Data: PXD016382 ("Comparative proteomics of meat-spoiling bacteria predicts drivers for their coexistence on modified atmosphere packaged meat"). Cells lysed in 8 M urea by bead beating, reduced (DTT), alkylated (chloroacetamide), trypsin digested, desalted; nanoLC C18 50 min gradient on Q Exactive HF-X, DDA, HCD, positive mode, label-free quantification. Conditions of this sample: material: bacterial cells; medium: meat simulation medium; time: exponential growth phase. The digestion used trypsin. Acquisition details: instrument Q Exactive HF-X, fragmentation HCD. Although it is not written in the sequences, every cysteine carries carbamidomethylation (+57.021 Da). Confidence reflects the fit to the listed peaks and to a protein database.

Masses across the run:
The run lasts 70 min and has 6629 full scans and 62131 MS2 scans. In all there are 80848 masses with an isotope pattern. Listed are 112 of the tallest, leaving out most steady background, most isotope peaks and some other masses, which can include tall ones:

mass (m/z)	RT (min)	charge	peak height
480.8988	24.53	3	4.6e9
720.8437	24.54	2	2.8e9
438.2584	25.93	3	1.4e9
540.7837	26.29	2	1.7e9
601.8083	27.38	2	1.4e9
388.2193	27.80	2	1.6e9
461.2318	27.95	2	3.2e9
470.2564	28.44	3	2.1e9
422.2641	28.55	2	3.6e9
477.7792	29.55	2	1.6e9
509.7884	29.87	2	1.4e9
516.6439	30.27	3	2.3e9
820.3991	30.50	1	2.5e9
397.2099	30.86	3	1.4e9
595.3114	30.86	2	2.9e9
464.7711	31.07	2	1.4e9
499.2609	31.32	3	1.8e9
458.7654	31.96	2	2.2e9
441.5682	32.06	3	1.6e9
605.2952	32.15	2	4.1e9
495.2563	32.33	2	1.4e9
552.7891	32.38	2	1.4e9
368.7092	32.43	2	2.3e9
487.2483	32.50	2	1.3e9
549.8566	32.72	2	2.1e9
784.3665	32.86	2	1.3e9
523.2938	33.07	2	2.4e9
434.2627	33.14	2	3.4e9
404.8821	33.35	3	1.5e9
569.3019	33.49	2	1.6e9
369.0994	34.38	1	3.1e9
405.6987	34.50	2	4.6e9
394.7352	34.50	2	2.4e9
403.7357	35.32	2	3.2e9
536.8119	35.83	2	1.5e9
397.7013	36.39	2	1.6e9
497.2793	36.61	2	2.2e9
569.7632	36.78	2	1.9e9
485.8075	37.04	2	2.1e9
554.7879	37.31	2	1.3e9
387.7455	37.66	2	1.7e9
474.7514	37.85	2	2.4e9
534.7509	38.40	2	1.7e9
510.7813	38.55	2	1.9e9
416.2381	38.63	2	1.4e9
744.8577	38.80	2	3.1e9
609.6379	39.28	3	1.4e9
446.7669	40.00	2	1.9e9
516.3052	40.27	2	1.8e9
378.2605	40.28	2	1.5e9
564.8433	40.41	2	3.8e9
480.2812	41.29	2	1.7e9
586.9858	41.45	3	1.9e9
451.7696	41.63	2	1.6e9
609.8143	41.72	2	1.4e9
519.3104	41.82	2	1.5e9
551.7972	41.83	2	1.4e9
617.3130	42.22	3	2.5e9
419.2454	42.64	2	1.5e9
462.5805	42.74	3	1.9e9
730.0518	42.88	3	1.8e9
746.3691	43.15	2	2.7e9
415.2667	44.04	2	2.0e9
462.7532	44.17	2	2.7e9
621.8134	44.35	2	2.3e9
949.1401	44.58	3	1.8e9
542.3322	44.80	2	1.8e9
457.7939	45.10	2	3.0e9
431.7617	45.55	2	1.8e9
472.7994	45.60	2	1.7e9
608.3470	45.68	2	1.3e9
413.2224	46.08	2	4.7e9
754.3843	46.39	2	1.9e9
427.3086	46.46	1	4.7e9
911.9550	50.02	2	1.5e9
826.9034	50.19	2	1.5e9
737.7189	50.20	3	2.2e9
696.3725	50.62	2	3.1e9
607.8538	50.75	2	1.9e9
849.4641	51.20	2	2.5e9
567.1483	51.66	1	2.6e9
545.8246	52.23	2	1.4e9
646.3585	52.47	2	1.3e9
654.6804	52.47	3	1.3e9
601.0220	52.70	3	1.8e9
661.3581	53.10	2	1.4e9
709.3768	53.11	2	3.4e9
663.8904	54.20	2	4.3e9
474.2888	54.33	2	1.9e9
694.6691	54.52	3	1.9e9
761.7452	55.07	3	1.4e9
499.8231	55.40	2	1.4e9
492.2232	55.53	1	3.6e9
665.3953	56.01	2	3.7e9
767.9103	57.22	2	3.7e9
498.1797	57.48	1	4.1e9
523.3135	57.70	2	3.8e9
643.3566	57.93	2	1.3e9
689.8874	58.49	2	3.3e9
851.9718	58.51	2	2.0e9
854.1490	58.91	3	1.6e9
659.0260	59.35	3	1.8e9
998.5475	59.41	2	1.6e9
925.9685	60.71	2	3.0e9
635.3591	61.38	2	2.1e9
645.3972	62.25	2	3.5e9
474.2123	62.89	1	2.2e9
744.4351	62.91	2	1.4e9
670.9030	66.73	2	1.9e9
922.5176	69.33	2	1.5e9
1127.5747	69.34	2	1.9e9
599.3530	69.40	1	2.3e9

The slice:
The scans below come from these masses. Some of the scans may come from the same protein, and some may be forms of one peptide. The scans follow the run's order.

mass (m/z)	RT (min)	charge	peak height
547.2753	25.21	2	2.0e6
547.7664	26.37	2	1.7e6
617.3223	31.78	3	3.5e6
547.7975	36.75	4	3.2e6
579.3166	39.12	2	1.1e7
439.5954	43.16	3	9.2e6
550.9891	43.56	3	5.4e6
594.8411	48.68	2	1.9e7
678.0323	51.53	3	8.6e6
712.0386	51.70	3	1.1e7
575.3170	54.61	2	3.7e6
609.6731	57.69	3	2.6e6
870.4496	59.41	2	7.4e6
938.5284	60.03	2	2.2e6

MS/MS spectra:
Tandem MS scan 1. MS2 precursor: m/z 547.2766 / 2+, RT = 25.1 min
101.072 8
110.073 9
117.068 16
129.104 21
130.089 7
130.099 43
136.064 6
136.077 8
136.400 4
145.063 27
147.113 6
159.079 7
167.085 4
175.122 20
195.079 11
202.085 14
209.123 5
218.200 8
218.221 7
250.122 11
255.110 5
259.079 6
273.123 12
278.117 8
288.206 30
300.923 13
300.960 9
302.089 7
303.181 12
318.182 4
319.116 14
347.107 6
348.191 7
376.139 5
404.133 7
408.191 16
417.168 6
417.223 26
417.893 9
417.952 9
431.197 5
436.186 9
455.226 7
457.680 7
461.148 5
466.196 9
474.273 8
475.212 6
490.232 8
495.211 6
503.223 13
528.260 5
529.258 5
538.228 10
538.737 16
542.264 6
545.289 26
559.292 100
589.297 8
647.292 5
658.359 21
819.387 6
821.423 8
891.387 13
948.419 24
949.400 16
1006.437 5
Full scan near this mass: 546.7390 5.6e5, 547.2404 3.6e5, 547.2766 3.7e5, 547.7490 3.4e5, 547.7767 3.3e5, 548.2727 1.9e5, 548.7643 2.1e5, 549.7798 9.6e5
Best hit: ASNYVPNNSK
P(correct): 99%
Source protein: tRNA (Adenine(22)-N(1))-methyltransferase TrmK (RAK27_04770, A0AAW9JZA4)
Fragment matches: 129.104 [y1-H2O] | 130.089 [y1-NH3] | 136.077 [Imm-Y] | 147.113 [y1] | 159.079 [b2] | 255.110 [b3-H2O] | 273.123 [b3] | 348.191 [y3] | 408.191 [a4] | 436.186 [b4] | 542.264 [y5-NH3] | 559.292 [y5] | 658.359 [y6] | 821.423 [y7]

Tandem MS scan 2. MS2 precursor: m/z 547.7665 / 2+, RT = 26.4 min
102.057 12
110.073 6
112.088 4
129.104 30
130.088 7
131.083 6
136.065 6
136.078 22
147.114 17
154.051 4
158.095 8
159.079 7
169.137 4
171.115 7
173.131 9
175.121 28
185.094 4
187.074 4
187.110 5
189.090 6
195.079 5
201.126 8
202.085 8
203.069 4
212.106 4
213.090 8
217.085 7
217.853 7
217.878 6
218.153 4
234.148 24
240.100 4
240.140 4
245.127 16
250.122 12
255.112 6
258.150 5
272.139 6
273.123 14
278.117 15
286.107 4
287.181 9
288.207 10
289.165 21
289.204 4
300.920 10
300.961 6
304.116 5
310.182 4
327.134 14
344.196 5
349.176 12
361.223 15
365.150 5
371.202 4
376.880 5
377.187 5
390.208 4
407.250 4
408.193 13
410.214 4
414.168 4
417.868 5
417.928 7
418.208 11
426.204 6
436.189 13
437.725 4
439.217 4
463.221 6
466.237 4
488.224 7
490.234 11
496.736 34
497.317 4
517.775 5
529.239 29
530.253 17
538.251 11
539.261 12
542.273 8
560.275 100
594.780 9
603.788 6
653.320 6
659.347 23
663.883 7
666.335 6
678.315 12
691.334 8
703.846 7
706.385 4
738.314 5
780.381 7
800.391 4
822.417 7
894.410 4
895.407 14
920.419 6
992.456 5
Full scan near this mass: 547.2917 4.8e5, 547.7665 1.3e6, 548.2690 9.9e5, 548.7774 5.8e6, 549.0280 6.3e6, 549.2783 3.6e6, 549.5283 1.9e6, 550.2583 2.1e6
Against scan 1, the neutral mass is about 0.98 Da heavier. Recurring here: scan 1's b2, b3, b4 and y1. Shifted by that mass: scan 1's y3 to 349.176, y5 to 560.275, y6 to 659.347, y7 to 822.417.
Best hit: ASNYVPNN(+0.98)SK
P(correct): 90%
Runners-up: ASNYVPN(+0.98)NSK, 5%
Source protein: tRNA (Adenine(22)-N(1))-methyltransferase TrmK (RAK27_04770, A0AAW9JZA4)
Fragment matches for the leading candidate: 129.104 [y1-H2O] | 130.088 [y1-NH3] | 131.083 [a2] | 136.078 [Imm-Y] | 147.114 [y1] | 159.079 [b2] | 234.148 [y2] | 245.127 [a3] | 255.112 [b3-H2O] | 273.123 [b3] | 327.134 [PNN(+0.98) internal] | 349.176 [y3] | 365.150 [SNY internal] | 377.187 [NYV internal] | 408.193 [a4] | 414.168 [PNN(+0.98)S internal] | 426.204 [VPNN(+0.98) internal] | 436.189 [b4] | 463.221 [y4] | 560.275 [y5] | 659.347 [y6] | 822.417 [y7]

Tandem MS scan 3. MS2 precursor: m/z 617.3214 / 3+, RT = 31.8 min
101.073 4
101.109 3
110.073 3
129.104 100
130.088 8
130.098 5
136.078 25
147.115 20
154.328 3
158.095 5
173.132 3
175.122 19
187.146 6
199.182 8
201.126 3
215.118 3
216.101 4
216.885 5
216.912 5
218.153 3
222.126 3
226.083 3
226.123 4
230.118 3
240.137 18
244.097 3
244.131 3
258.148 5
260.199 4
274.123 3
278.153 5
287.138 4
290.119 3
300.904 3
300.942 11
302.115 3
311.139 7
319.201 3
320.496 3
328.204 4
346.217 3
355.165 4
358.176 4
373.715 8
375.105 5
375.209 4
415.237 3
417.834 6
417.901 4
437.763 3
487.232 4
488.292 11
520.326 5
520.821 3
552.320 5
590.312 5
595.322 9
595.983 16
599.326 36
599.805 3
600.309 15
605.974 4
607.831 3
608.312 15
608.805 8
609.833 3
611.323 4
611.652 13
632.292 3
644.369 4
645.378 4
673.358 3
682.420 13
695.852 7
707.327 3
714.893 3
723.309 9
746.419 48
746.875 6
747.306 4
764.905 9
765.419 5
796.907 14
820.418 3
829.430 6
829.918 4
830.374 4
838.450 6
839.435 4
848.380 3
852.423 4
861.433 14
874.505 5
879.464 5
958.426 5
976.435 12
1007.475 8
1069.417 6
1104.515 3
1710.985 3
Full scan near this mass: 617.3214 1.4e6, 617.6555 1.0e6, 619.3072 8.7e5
Best hit: KETTGDDTQKPELM(+15.99)IK
P(correct): 99%
Source protein: DUF1456 family protein (RAK27_14875, A0AAW9K6V1)
Fragment matches: 101.073 [Imm-Q] | 101.109 [a1] | 129.104 [y1-H2O] | 130.088 [y1-NH3] | 147.115 [y1] | 240.137 [b2-H2O] | 258.148 [b2] | 260.199 [y2] | 373.715 [y6 2+] | 437.763 [y7 2+] | 487.232 [PELM(+15.99) internal] | 520.326 [y4] | 552.320 [y9 2+] | 595.983 [parent-CH4SO 3+] | 609.833 [y10 2+] | 611.323 [parent-H2O 3+] | 611.652 [parent-NH3 3+] | 632.292 [b6] | 682.420 [y6-CH4SO] | 695.852 [y12 2+] | 746.419 [y6] | 764.905 [y14-CH4SO 2+] | 796.907 [y14 2+] | 829.430 [y15-CH4SO 2+] | 830.374 [b8-H2O] | 848.380 [b8] | 852.423 [b15 2+] | 861.433 [y15 2+] | 874.505 [y7] | 958.426 [b9-H2O] | 976.435 [b9] | 1104.515 [b10]

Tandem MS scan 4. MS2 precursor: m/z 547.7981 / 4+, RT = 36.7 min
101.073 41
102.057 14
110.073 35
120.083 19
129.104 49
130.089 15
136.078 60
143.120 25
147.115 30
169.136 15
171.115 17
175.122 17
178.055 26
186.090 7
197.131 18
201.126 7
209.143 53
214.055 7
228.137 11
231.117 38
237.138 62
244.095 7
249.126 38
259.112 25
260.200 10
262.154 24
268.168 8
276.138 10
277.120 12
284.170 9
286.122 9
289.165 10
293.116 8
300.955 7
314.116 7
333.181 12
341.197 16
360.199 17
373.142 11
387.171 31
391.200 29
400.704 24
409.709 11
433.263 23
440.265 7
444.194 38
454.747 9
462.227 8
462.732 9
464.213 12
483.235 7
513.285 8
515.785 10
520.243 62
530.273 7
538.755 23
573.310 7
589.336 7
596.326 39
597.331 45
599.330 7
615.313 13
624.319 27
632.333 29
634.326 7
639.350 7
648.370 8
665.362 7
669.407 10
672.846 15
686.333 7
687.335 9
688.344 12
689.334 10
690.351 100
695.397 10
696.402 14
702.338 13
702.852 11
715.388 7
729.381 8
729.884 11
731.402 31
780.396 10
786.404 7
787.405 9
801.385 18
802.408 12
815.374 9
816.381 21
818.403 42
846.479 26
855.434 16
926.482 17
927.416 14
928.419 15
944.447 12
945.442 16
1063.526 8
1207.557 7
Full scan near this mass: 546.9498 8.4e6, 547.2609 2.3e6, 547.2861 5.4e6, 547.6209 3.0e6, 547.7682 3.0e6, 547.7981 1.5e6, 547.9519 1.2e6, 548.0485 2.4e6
Best hit: KNTTTEVEKSEPIVNEELK
P(correct): 90%
Source protein: DUF1456 family protein (RAK27_14875, A0AAW9K6V1)
Fragment matches: 102.057 [Imm-E] | 129.104 [y1-H2O] | 130.089 [y1-NH3] | 147.115 [y1] | 260.200 [y2] | 615.313 [b11-H2O 2+] | 624.319 [b11 2+] | 632.333 [y5] | 672.846 [b12 2+] | 729.381 [b13 2+] | 729.884 [b13 2+ M+1] | 731.402 [y6]
Another precursor seems to contribute: HVPVYVQEDMVGHK [z=3] - 237.138 [b2] | 341.197 [y3] | 433.263 [b4] | 440.265 [y4] | 596.326 [b5] | 686.333 [y6] | 695.397 [b6]

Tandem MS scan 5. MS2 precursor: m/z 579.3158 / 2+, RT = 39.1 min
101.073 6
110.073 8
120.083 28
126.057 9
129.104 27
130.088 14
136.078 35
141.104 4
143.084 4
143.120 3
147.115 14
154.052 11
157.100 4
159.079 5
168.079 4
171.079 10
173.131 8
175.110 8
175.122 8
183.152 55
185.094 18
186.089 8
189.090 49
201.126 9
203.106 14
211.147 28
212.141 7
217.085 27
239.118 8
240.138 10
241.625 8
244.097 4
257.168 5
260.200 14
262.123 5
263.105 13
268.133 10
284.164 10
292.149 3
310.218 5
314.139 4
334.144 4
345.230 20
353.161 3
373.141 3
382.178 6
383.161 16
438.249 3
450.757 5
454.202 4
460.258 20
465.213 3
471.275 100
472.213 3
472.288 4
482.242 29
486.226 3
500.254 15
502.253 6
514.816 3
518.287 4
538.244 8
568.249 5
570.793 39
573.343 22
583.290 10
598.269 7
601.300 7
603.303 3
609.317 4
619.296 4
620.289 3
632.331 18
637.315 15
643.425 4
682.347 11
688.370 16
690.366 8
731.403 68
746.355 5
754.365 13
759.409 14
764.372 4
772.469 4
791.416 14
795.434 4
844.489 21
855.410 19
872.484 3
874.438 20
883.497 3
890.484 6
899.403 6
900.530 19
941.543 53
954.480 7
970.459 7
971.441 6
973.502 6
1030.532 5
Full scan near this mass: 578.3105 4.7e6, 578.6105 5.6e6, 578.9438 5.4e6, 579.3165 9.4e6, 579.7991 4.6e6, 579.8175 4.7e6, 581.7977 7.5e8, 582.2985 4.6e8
Against scan 4, this peptide measures about 1030.55 Da lighter. Recurring here: scan 4's y1, y2, y5 and y6.
Best hit: SEPIVNEELK
P(correct): 99%
Source protein: DUF1456 family protein (RAK27_14875, A0AAW9K6V1)
Fragment matches: 129.104 [y1-H2O] | 130.088 [y1-NH3] | 147.115 [y1] | 189.090 [a2] | 217.085 [b2] | 260.200 [y2] | 310.218 [PIV internal] | 314.139 [b3] | 373.141 [NEE internal] | 471.275 [y8 2+] | 472.213 [VNEE internal] | 486.226 [NEEL internal] | 518.287 [y4] | 632.331 [y5] | 682.347 [PIVNEE internal] | 731.403 [y6] | 844.489 [y7] | 941.543 [y8]

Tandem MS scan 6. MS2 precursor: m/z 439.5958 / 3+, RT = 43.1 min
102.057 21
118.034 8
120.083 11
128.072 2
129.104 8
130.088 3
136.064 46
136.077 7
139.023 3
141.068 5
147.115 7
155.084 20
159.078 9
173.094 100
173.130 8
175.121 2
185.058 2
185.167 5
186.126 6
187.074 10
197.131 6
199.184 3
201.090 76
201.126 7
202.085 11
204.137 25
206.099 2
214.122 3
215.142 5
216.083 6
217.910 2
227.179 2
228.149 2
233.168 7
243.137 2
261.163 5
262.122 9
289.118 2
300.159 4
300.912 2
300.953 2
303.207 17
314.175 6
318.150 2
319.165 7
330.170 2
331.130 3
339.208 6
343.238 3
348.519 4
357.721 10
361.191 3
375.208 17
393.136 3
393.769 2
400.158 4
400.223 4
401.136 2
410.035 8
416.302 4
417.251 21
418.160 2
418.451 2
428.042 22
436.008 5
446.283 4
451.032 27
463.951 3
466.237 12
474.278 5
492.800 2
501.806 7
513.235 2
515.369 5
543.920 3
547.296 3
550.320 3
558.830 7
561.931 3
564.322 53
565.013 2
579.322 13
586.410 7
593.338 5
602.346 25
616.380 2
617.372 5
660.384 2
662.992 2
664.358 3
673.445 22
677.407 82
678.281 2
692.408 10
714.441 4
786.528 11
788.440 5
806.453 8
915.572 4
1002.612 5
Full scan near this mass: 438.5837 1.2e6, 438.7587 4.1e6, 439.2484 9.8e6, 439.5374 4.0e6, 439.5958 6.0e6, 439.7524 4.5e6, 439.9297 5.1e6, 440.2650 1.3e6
Best hit: ISNSELSAVLRK
P(correct): 80%
Runners-up: LSNSELSAVLRK, 5%
Source protein: DUF1456 family protein (RAK27_14875, A0AAW9K6V1)
Fragment matches for the leading candidate: 102.057 [Imm-E] | 129.104 [y1-H2O] | 130.088 [y1-NH3] | 147.115 [y1] | 173.130 [a2] | 201.126 [b2] | 393.769 [y7 2+] | 416.302 [y3] | 492.800 [y9-H2O 2+] | 501.806 [y9 2+] | 513.235 [b5-H2O] | 515.369 [y4] | 550.320 [y10-NH3 2+] | 558.830 [y10 2+] | 586.410 [y5] | 593.338 [y11-H2O 2+] | 602.346 [y11 2+] | 673.445 [y6] | 786.528 [y7] | 915.572 [y8] | 1002.612 [y9]
Another precursor seems to contribute: AELFNVGK [z=2] - 201.090 [b2] | 204.137 [y2] | 303.207 [y3] | 314.175 [b3] | 417.251 [y4] | 564.322 [y5] | 677.407 [y6] | 806.453 [y7]

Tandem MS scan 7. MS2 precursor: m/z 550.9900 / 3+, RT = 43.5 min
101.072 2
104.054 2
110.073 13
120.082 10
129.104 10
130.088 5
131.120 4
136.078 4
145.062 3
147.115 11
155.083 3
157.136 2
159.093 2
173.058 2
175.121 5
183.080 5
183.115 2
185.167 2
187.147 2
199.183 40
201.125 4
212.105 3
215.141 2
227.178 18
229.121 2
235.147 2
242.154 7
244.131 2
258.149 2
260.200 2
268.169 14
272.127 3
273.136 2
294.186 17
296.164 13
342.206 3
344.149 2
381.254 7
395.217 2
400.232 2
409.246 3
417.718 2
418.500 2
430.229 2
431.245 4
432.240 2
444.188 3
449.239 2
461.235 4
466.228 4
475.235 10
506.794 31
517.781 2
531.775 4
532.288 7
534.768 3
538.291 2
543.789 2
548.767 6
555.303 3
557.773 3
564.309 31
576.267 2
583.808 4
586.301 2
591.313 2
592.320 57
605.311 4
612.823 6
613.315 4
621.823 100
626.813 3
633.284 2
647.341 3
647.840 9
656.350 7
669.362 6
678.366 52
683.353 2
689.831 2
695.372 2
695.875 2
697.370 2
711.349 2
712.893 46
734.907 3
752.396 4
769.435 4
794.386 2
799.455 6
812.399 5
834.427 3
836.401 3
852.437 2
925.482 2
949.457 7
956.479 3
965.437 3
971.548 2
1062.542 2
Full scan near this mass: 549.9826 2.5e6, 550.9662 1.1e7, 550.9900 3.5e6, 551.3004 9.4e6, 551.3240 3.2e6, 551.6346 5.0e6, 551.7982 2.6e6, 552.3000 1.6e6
Best hit: LILQPNIGEENVRR
P(correct): 90%
Source protein: tRNA (Adenine(22)-N(1))-methyltransferase TrmK (RAK27_04770, A0AAW9JZA4)
Fragment matches: 101.072 [Imm-Q] | 175.121 [y1] | 199.183 [a2] | 227.178 [b2] | 430.229 [y7 2+] | 543.789 [y9 2+] | 583.808 [y10-NH3 2+] | 592.320 [y10 2+] | 647.341 [y11-H2O 2+] | 647.840 [y11-NH3 2+] | 656.350 [y11 2+] | 712.893 [y12 2+] | 769.435 [y13 2+]
Another precursor seems to contribute: DGVLNWESYHSSQK [z=3] - 147.115 [y1] | 173.058 [b2] | 272.127 [b3] | 449.239 [y4] | 586.301 [y5] | 836.401 [y7]

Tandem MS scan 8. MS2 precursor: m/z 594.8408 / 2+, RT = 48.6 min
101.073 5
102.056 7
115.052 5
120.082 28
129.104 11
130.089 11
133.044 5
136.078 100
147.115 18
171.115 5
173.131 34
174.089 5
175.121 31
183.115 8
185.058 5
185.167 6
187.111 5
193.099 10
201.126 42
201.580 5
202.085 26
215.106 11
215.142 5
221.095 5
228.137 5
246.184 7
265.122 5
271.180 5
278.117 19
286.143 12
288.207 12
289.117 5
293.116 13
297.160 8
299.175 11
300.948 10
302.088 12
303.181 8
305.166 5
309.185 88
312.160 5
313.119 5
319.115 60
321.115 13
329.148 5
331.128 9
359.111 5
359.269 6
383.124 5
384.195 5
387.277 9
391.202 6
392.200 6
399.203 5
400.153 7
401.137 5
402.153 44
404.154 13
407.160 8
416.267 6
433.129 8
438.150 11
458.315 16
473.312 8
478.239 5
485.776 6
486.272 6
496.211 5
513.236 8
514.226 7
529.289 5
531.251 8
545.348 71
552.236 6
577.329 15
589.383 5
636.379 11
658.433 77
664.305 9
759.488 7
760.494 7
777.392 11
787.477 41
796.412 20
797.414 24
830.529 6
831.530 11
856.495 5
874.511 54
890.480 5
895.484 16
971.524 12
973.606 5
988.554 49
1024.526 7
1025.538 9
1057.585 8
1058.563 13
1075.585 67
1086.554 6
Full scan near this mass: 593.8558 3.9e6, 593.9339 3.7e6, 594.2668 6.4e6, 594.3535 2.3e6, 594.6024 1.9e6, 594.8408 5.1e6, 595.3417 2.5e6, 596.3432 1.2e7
Best hit: ISNSELSAVLR
P(correct): 90%
Runners-up: LSNSELSAVLR, 5%
Source protein: DUF1456 family protein (RAK27_14875, A0AAW9K6V1)
Fragment matches for the leading candidate: 102.056 [Imm-E] | 173.131 [a2] | 175.121 [y1] | 183.115 [b2-H2O] | 201.126 [b2] | 271.180 [y2-NH3] | 288.207 [y2] | 289.117 [SNS internal] | 297.160 [b3-H2O] | 313.119 [NSE-H2O internal] | 331.128 [NSE internal] | 384.195 [b4-H2O] | 387.277 [y3] | 458.315 [y4] | 485.776 [y9-H2O 2+] | 486.272 [y9-NH3 2+] | 513.236 [b5-H2O] | 514.226 [b5-NH3] | 529.289 [y10-H2O 2+] | 531.251 [b5] | 545.348 [y5] | 658.433 [y6] | 787.477 [y7] | 856.495 [y8-H2O] | 874.511 [y8] | 971.524 [y9-NH3] | 988.554 [y9] | 1057.585 [y10-H2O] | 1058.563 [y10-NH3] | 1075.585 [y10]

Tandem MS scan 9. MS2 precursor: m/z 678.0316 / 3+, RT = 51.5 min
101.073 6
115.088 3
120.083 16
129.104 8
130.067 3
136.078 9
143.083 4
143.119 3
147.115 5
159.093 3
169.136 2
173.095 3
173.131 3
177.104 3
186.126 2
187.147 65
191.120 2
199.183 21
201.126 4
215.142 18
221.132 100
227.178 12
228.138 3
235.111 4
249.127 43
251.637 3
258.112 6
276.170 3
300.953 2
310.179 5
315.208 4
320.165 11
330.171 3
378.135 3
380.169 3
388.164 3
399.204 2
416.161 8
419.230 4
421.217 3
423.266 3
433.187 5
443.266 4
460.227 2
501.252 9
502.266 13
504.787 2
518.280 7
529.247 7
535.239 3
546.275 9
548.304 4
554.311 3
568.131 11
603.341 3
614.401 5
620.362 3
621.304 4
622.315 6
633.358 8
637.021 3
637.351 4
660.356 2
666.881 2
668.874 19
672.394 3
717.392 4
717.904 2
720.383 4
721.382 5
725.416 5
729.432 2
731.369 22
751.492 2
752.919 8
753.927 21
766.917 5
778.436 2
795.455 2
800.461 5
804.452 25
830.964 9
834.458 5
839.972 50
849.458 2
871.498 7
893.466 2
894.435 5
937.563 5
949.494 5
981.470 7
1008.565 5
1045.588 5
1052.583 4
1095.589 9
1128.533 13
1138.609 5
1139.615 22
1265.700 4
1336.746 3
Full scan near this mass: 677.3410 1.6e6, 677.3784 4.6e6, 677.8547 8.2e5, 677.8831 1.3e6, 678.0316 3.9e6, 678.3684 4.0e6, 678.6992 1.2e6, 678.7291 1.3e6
Best hit: not identified

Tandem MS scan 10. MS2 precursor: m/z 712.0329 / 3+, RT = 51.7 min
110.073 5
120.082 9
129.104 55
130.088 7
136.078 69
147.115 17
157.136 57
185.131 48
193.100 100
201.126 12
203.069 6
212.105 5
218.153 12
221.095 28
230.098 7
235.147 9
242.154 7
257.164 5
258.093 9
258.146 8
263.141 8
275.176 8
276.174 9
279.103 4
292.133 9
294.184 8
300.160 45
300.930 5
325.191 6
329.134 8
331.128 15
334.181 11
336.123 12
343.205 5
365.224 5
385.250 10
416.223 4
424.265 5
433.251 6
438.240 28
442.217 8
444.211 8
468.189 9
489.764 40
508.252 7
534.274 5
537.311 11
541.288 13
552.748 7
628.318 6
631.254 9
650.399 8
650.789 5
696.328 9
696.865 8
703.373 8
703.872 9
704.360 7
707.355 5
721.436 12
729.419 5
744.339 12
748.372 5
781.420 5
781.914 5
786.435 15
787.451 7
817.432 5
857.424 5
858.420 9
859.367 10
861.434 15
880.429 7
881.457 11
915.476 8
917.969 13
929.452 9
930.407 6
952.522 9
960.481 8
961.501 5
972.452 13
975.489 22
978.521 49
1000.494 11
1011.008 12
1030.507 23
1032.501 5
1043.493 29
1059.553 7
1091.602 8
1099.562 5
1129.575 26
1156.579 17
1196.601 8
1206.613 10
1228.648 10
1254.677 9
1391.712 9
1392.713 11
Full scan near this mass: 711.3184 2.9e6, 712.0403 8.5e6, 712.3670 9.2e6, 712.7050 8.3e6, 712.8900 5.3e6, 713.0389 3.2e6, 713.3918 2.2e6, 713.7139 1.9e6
Best hit: LADIGSDHAYLPCALVYQK
P(correct): 99%
Source protein: tRNA (Adenine(22)-N(1))-methyltransferase TrmK (RAK27_04770, A0AAW9JZA4)
Fragment matches: 110.073 [Imm-H] | 129.104 [y1-H2O] | 130.088 [y1-NH3] | 136.078 [Imm-Y] | 147.115 [y1] | 157.136 [a2] | 185.131 [b2] | 203.069 [SD internal] | 230.098 [PC-CO internal] | 235.147 [VY-CO internal] | 257.164 [y2-H2O] | 258.093 [PC internal] | 258.146 [y2-NH3] | 263.141 [VY internal] | 275.176 [y2] | 292.133 [YQ internal] | 300.160 [b3] | 329.134 [PCA internal] | 438.240 [y3] | 442.217 [LPCA internal] | 489.764 [y8 2+] | 537.311 [y4] | 541.288 [PCALV internal] | 650.399 [y5] | 721.436 [y6] | 861.434 [y15 2+] | 880.429 [b9] | 917.969 [y16 2+] | 961.501 [y8-NH3] | 975.489 [y17 2+] | 978.521 [y8] | 1011.008 [y18 2+] | 1043.493 [b10] | 1091.602 [y9] | 1156.579 [b11] | 1254.677 [y10]

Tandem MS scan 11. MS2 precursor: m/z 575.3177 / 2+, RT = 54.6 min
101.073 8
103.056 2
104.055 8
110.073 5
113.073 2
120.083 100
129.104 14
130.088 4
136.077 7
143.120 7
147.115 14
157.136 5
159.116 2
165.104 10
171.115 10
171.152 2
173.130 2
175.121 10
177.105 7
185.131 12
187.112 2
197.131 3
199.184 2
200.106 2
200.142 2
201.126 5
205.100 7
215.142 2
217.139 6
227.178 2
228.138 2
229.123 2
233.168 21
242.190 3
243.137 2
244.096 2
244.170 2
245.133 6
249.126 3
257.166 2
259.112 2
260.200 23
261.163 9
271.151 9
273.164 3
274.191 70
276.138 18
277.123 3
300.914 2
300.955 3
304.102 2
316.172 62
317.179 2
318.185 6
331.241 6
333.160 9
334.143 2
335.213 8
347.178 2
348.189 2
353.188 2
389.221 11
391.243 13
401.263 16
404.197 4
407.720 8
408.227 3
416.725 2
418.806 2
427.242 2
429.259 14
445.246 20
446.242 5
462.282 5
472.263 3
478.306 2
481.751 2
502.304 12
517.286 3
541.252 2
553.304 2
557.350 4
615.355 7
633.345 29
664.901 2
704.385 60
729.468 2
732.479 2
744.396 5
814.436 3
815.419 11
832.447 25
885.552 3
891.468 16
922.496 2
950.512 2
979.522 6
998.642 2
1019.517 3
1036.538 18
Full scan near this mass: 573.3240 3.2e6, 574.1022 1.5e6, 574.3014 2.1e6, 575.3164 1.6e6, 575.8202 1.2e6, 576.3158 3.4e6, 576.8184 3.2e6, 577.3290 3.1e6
Best hit: LGFQAMIDVR
P(correct): 99%
Source protein: tRNA (Adenine(22)-N(1))-methyltransferase TrmK (RAK27_04770, A0AAW9JZA4)
Fragment matches: 101.073 [Imm-Q] | 104.055 [Imm-M] | 120.083 [Imm-F] | 143.120 [a2] | 171.115 [b2] | 175.121 [y1] | 177.105 [GF-CO internal] | 200.106 [QA internal] | 201.126 [ID-CO internal] | 205.100 [GF internal] | 217.139 [MI-CO internal] | 229.123 [ID internal] | 245.133 [MI internal] | 257.166 [y2-NH3] | 274.191 [y2] | 276.138 [FQ internal] | 316.172 [AMI internal] | 317.179 [y5 2+] | 318.185 [b3] | 333.160 [GFQ internal] | 347.178 [FQA internal] | 389.221 [y3] | 404.197 [GFQA internal] | 407.720 [y7-H2O 2+] | 416.725 [y7 2+] | 446.242 [b4] | 481.751 [y8-NH3 2+] | 502.304 [y4] | 517.286 [b5] | 633.345 [y5] | 704.385 [y6] | 814.436 [y7-H2O] | 815.419 [y7-NH3] | 832.447 [y7] | 979.522 [y8] | 1019.517 [y9-NH3] | 1036.538 [y9]

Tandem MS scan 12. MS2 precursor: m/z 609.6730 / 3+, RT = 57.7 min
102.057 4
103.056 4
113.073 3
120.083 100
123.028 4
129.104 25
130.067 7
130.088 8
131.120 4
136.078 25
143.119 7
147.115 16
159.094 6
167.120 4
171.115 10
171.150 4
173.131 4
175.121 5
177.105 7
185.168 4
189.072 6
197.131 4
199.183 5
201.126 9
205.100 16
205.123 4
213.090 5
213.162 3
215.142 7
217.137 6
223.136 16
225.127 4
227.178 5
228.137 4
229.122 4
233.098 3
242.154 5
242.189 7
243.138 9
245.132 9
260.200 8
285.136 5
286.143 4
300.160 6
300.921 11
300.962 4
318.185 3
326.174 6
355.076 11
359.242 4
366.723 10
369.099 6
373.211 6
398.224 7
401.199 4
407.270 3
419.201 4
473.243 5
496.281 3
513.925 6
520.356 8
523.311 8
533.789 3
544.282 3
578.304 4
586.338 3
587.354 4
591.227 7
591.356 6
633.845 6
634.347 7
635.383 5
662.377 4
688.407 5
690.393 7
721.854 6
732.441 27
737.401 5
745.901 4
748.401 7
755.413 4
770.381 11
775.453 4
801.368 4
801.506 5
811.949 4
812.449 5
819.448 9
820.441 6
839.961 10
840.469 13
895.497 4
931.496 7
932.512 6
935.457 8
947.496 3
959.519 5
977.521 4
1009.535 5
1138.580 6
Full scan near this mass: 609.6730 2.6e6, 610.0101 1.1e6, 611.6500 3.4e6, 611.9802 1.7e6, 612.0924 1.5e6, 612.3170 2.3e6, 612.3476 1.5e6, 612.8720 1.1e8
Best hit: FGLELKENYPDLFIK as its M+1 isotope
P(correct): 99%
Source protein: tRNA (Adenine(22)-N(1))-methyltransferase TrmK (RAK27_04770, A0AAW9JZA4)
Fragment matches: 102.057 [Imm-E] | 120.083 [Imm-F] | 129.104 [y1-H2O] | 130.088 [y1-NH3] | 136.078 [Imm-Y] | 147.115 [y1] | 177.105 [a2] | 205.100 [b2] | 242.189 [y2-H2O] | 260.200 [y2] | 300.160 [GLE internal] | 318.185 [b3] | 326.174 [PDL internal] | 366.723 [y6 2+] | 407.270 [y3] | 473.243 [PDLF internal] | 496.281 [y8-H2O 2+] | 520.356 [y4] | 633.845 [y10 2+] | 634.347 [y10 2+ M+1] | 635.383 [y5] | 688.407 [b6] | 690.393 [y11 2+] | 732.441 [y6] | 745.901 [y12-H2O 2+] | 839.961 [y14 2+] | 840.469 [y14 2+ M+1] | 895.497 [y7] | 931.496 [b8] | 1009.535 [y8] | 1138.580 [y9]

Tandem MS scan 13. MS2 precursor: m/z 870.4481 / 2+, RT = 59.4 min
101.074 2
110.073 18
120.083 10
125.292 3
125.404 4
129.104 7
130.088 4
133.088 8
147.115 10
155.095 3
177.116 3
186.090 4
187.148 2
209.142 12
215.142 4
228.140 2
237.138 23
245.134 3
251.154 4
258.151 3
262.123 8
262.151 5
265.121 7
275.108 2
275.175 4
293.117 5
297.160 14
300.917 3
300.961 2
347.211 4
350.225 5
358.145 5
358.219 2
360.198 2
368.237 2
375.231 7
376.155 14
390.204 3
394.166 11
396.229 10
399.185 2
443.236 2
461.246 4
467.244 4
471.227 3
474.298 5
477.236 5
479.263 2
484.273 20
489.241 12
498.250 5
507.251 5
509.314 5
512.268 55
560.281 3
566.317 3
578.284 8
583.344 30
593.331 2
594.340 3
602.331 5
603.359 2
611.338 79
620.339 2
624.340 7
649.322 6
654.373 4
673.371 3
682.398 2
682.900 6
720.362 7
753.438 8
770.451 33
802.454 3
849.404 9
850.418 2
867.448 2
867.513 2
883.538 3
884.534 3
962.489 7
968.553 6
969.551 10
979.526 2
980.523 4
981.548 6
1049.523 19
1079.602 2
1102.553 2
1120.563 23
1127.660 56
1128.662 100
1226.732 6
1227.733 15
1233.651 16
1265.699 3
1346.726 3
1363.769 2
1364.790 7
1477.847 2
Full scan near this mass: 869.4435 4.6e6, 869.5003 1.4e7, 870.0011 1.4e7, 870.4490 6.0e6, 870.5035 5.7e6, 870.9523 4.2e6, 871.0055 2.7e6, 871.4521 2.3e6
Best hit: EYTILASLEAATSDQK
P(correct): 99%
Source protein: tRNA (Adenine(22)-N(1))-methyltransferase TrmK (RAK27_04770, A0AAW9JZA4)
Fragment matches: 101.074 [Imm-Q] | 129.104 [y1-H2O] | 130.088 [y1-NH3] | 147.115 [y1] | 258.151 [y2-NH3] | 265.121 [a2] | 275.108 [b2-H2O] | 275.175 [y2] | 293.117 [b2] | 376.155 [b3-H2O] | 390.204 [y3] | 394.166 [b3] | 477.236 [y4] | 489.241 [b4-H2O] | 507.251 [b4] | 578.284 [y5] | 602.331 [b5-H2O] | 620.339 [b5] | 649.322 [y6] | 720.362 [y7] | 849.404 [y8] | 962.489 [y9] | 1049.523 [y10] | 1102.553 [y11-H2O] | 1120.563 [y11] | 1233.651 [y12] | 1346.726 [y13]

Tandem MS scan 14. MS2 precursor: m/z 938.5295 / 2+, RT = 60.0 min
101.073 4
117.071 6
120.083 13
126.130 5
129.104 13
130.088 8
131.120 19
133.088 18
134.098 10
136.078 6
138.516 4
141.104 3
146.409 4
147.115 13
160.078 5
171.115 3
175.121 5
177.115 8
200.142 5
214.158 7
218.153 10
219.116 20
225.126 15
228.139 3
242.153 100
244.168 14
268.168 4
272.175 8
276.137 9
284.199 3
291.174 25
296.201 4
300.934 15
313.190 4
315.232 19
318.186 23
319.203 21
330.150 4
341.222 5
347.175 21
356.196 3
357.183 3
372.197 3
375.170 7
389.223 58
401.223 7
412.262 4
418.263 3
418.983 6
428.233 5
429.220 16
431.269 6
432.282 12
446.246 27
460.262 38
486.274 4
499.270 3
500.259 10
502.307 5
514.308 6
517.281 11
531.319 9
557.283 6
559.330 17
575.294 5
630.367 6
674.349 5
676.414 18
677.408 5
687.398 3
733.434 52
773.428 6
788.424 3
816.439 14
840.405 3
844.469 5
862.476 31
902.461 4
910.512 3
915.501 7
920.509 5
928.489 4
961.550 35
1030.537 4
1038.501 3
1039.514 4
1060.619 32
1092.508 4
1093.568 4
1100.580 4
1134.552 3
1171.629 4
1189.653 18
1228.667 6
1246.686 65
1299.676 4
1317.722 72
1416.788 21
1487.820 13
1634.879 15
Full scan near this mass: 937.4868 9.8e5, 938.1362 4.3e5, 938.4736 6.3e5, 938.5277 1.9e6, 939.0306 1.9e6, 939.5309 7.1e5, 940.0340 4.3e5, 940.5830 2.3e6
Best hit: IQFAVAGEVVEGPFLTAK
P(correct): 99%
Source protein: tRNA (Adenine(22)-N(1))-methyltransferase TrmK (RAK27_04770, A0AAW9JZA4)
Fragment matches: 101.073 [Imm-Q] | 120.083 [Imm-F] | 129.104 [y1-H2O] | 130.088 [y1-NH3] | 147.115 [y1] | 171.115 [AV internal] | 200.142 [y2-H2O] | 214.158 [a2] | 218.153 [y2] | 219.116 [FA internal] | 225.126 [b2-NH3] | 228.139 [VAG internal] | 242.153 [b2] | 276.137 [QF internal] | 318.186 [FAV internal] | 319.203 [y3] | 347.175 [QFA internal] | 357.183 [VAGE internal] | 372.197 [b3-NH3] | 389.223 [b3] | 432.282 [y4] | 446.246 [QFAV internal] | 460.262 [b4] | 559.330 [b5] | 630.367 [b6] | 676.414 [y6] | 687.398 [b7] | 733.434 [y7] | 816.439 [b8] | 844.469 [y8-H2O] | 862.476 [y8] | 915.501 [b9] | 961.550 [y9] | 1060.619 [y10] | 1189.653 [y11] | 1228.667 [y12-H2O] | 1246.686 [y12] | 1317.722 [y13] | 1416.788 [y14] | 1487.820 [y15] | 1634.879 [y16]

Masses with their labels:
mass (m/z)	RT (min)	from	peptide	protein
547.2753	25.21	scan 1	ASNYVPNNSK	tRNA (Adenine(22)-N(1))-methyltransferase TrmK (A0AAW9JZA4)
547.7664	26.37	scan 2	ASNYVPNN(+0.98)SK (site uncertain)	tRNA (Adenine(22)-N(1))-methyltransferase TrmK (A0AAW9JZA4)
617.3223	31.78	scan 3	KETTGDDTQKPELM(+15.99)IK	DUF1456 family protein (A0AAW9K6V1)
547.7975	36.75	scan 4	KNTTTEVEKSEPIVNEELK	DUF1456 family protein (A0AAW9K6V1)
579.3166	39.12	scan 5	SEPIVNEELK	DUF1456 family protein (A0AAW9K6V1)
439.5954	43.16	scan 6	ISNSELSAVLRK (I or L uncertain)	DUF1456 family protein (A0AAW9K6V1)
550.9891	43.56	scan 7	LILQPNIGEENVRR	tRNA (Adenine(22)-N(1))-methyltransferase TrmK (A0AAW9JZA4)
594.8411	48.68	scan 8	ISNSELSAVLR	DUF1456 family protein (A0AAW9K6V1)
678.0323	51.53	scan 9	unknown	-
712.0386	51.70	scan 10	LADIGSDHAYLPCALVYQK	tRNA (Adenine(22)-N(1))-methyltransferase TrmK (A0AAW9JZA4)
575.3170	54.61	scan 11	LGFQAMIDVR	tRNA (Adenine(22)-N(1))-methyltransferase TrmK (A0AAW9JZA4)
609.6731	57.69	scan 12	FGLELKENYPDLFIK as its M+1 isotope	tRNA (Adenine(22)-N(1))-methyltransferase TrmK (A0AAW9JZA4)
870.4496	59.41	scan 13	EYTILASLEAATSDQK	tRNA (Adenine(22)-N(1))-methyltransferase TrmK (A0AAW9JZA4)
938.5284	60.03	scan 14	IQFAVAGEVVEGPFLTAK	tRNA (Adenine(22)-N(1))-methyltransferase TrmK (A0AAW9JZA4)

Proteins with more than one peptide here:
- Scans 1, 2, 7, 10, 11, 12, 13 and 14: 7 peptides of tRNA (Adenine(22)-N(1))-methyltransferase TrmK (RAK27_04770, A0AAW9JZA4). These scans cover residues 13-41, 43-60, 66-75, 121-134, 177-191 and 200-215 of its 233 residues.
- Scans 3, 4, 5, 6 and 8: 5 peptides of DUF1456 family protein (RAK27_14875, A0AAW9K6V1). These scans cover residues 46-64, 86-101 and 136-147 of its 174 residues.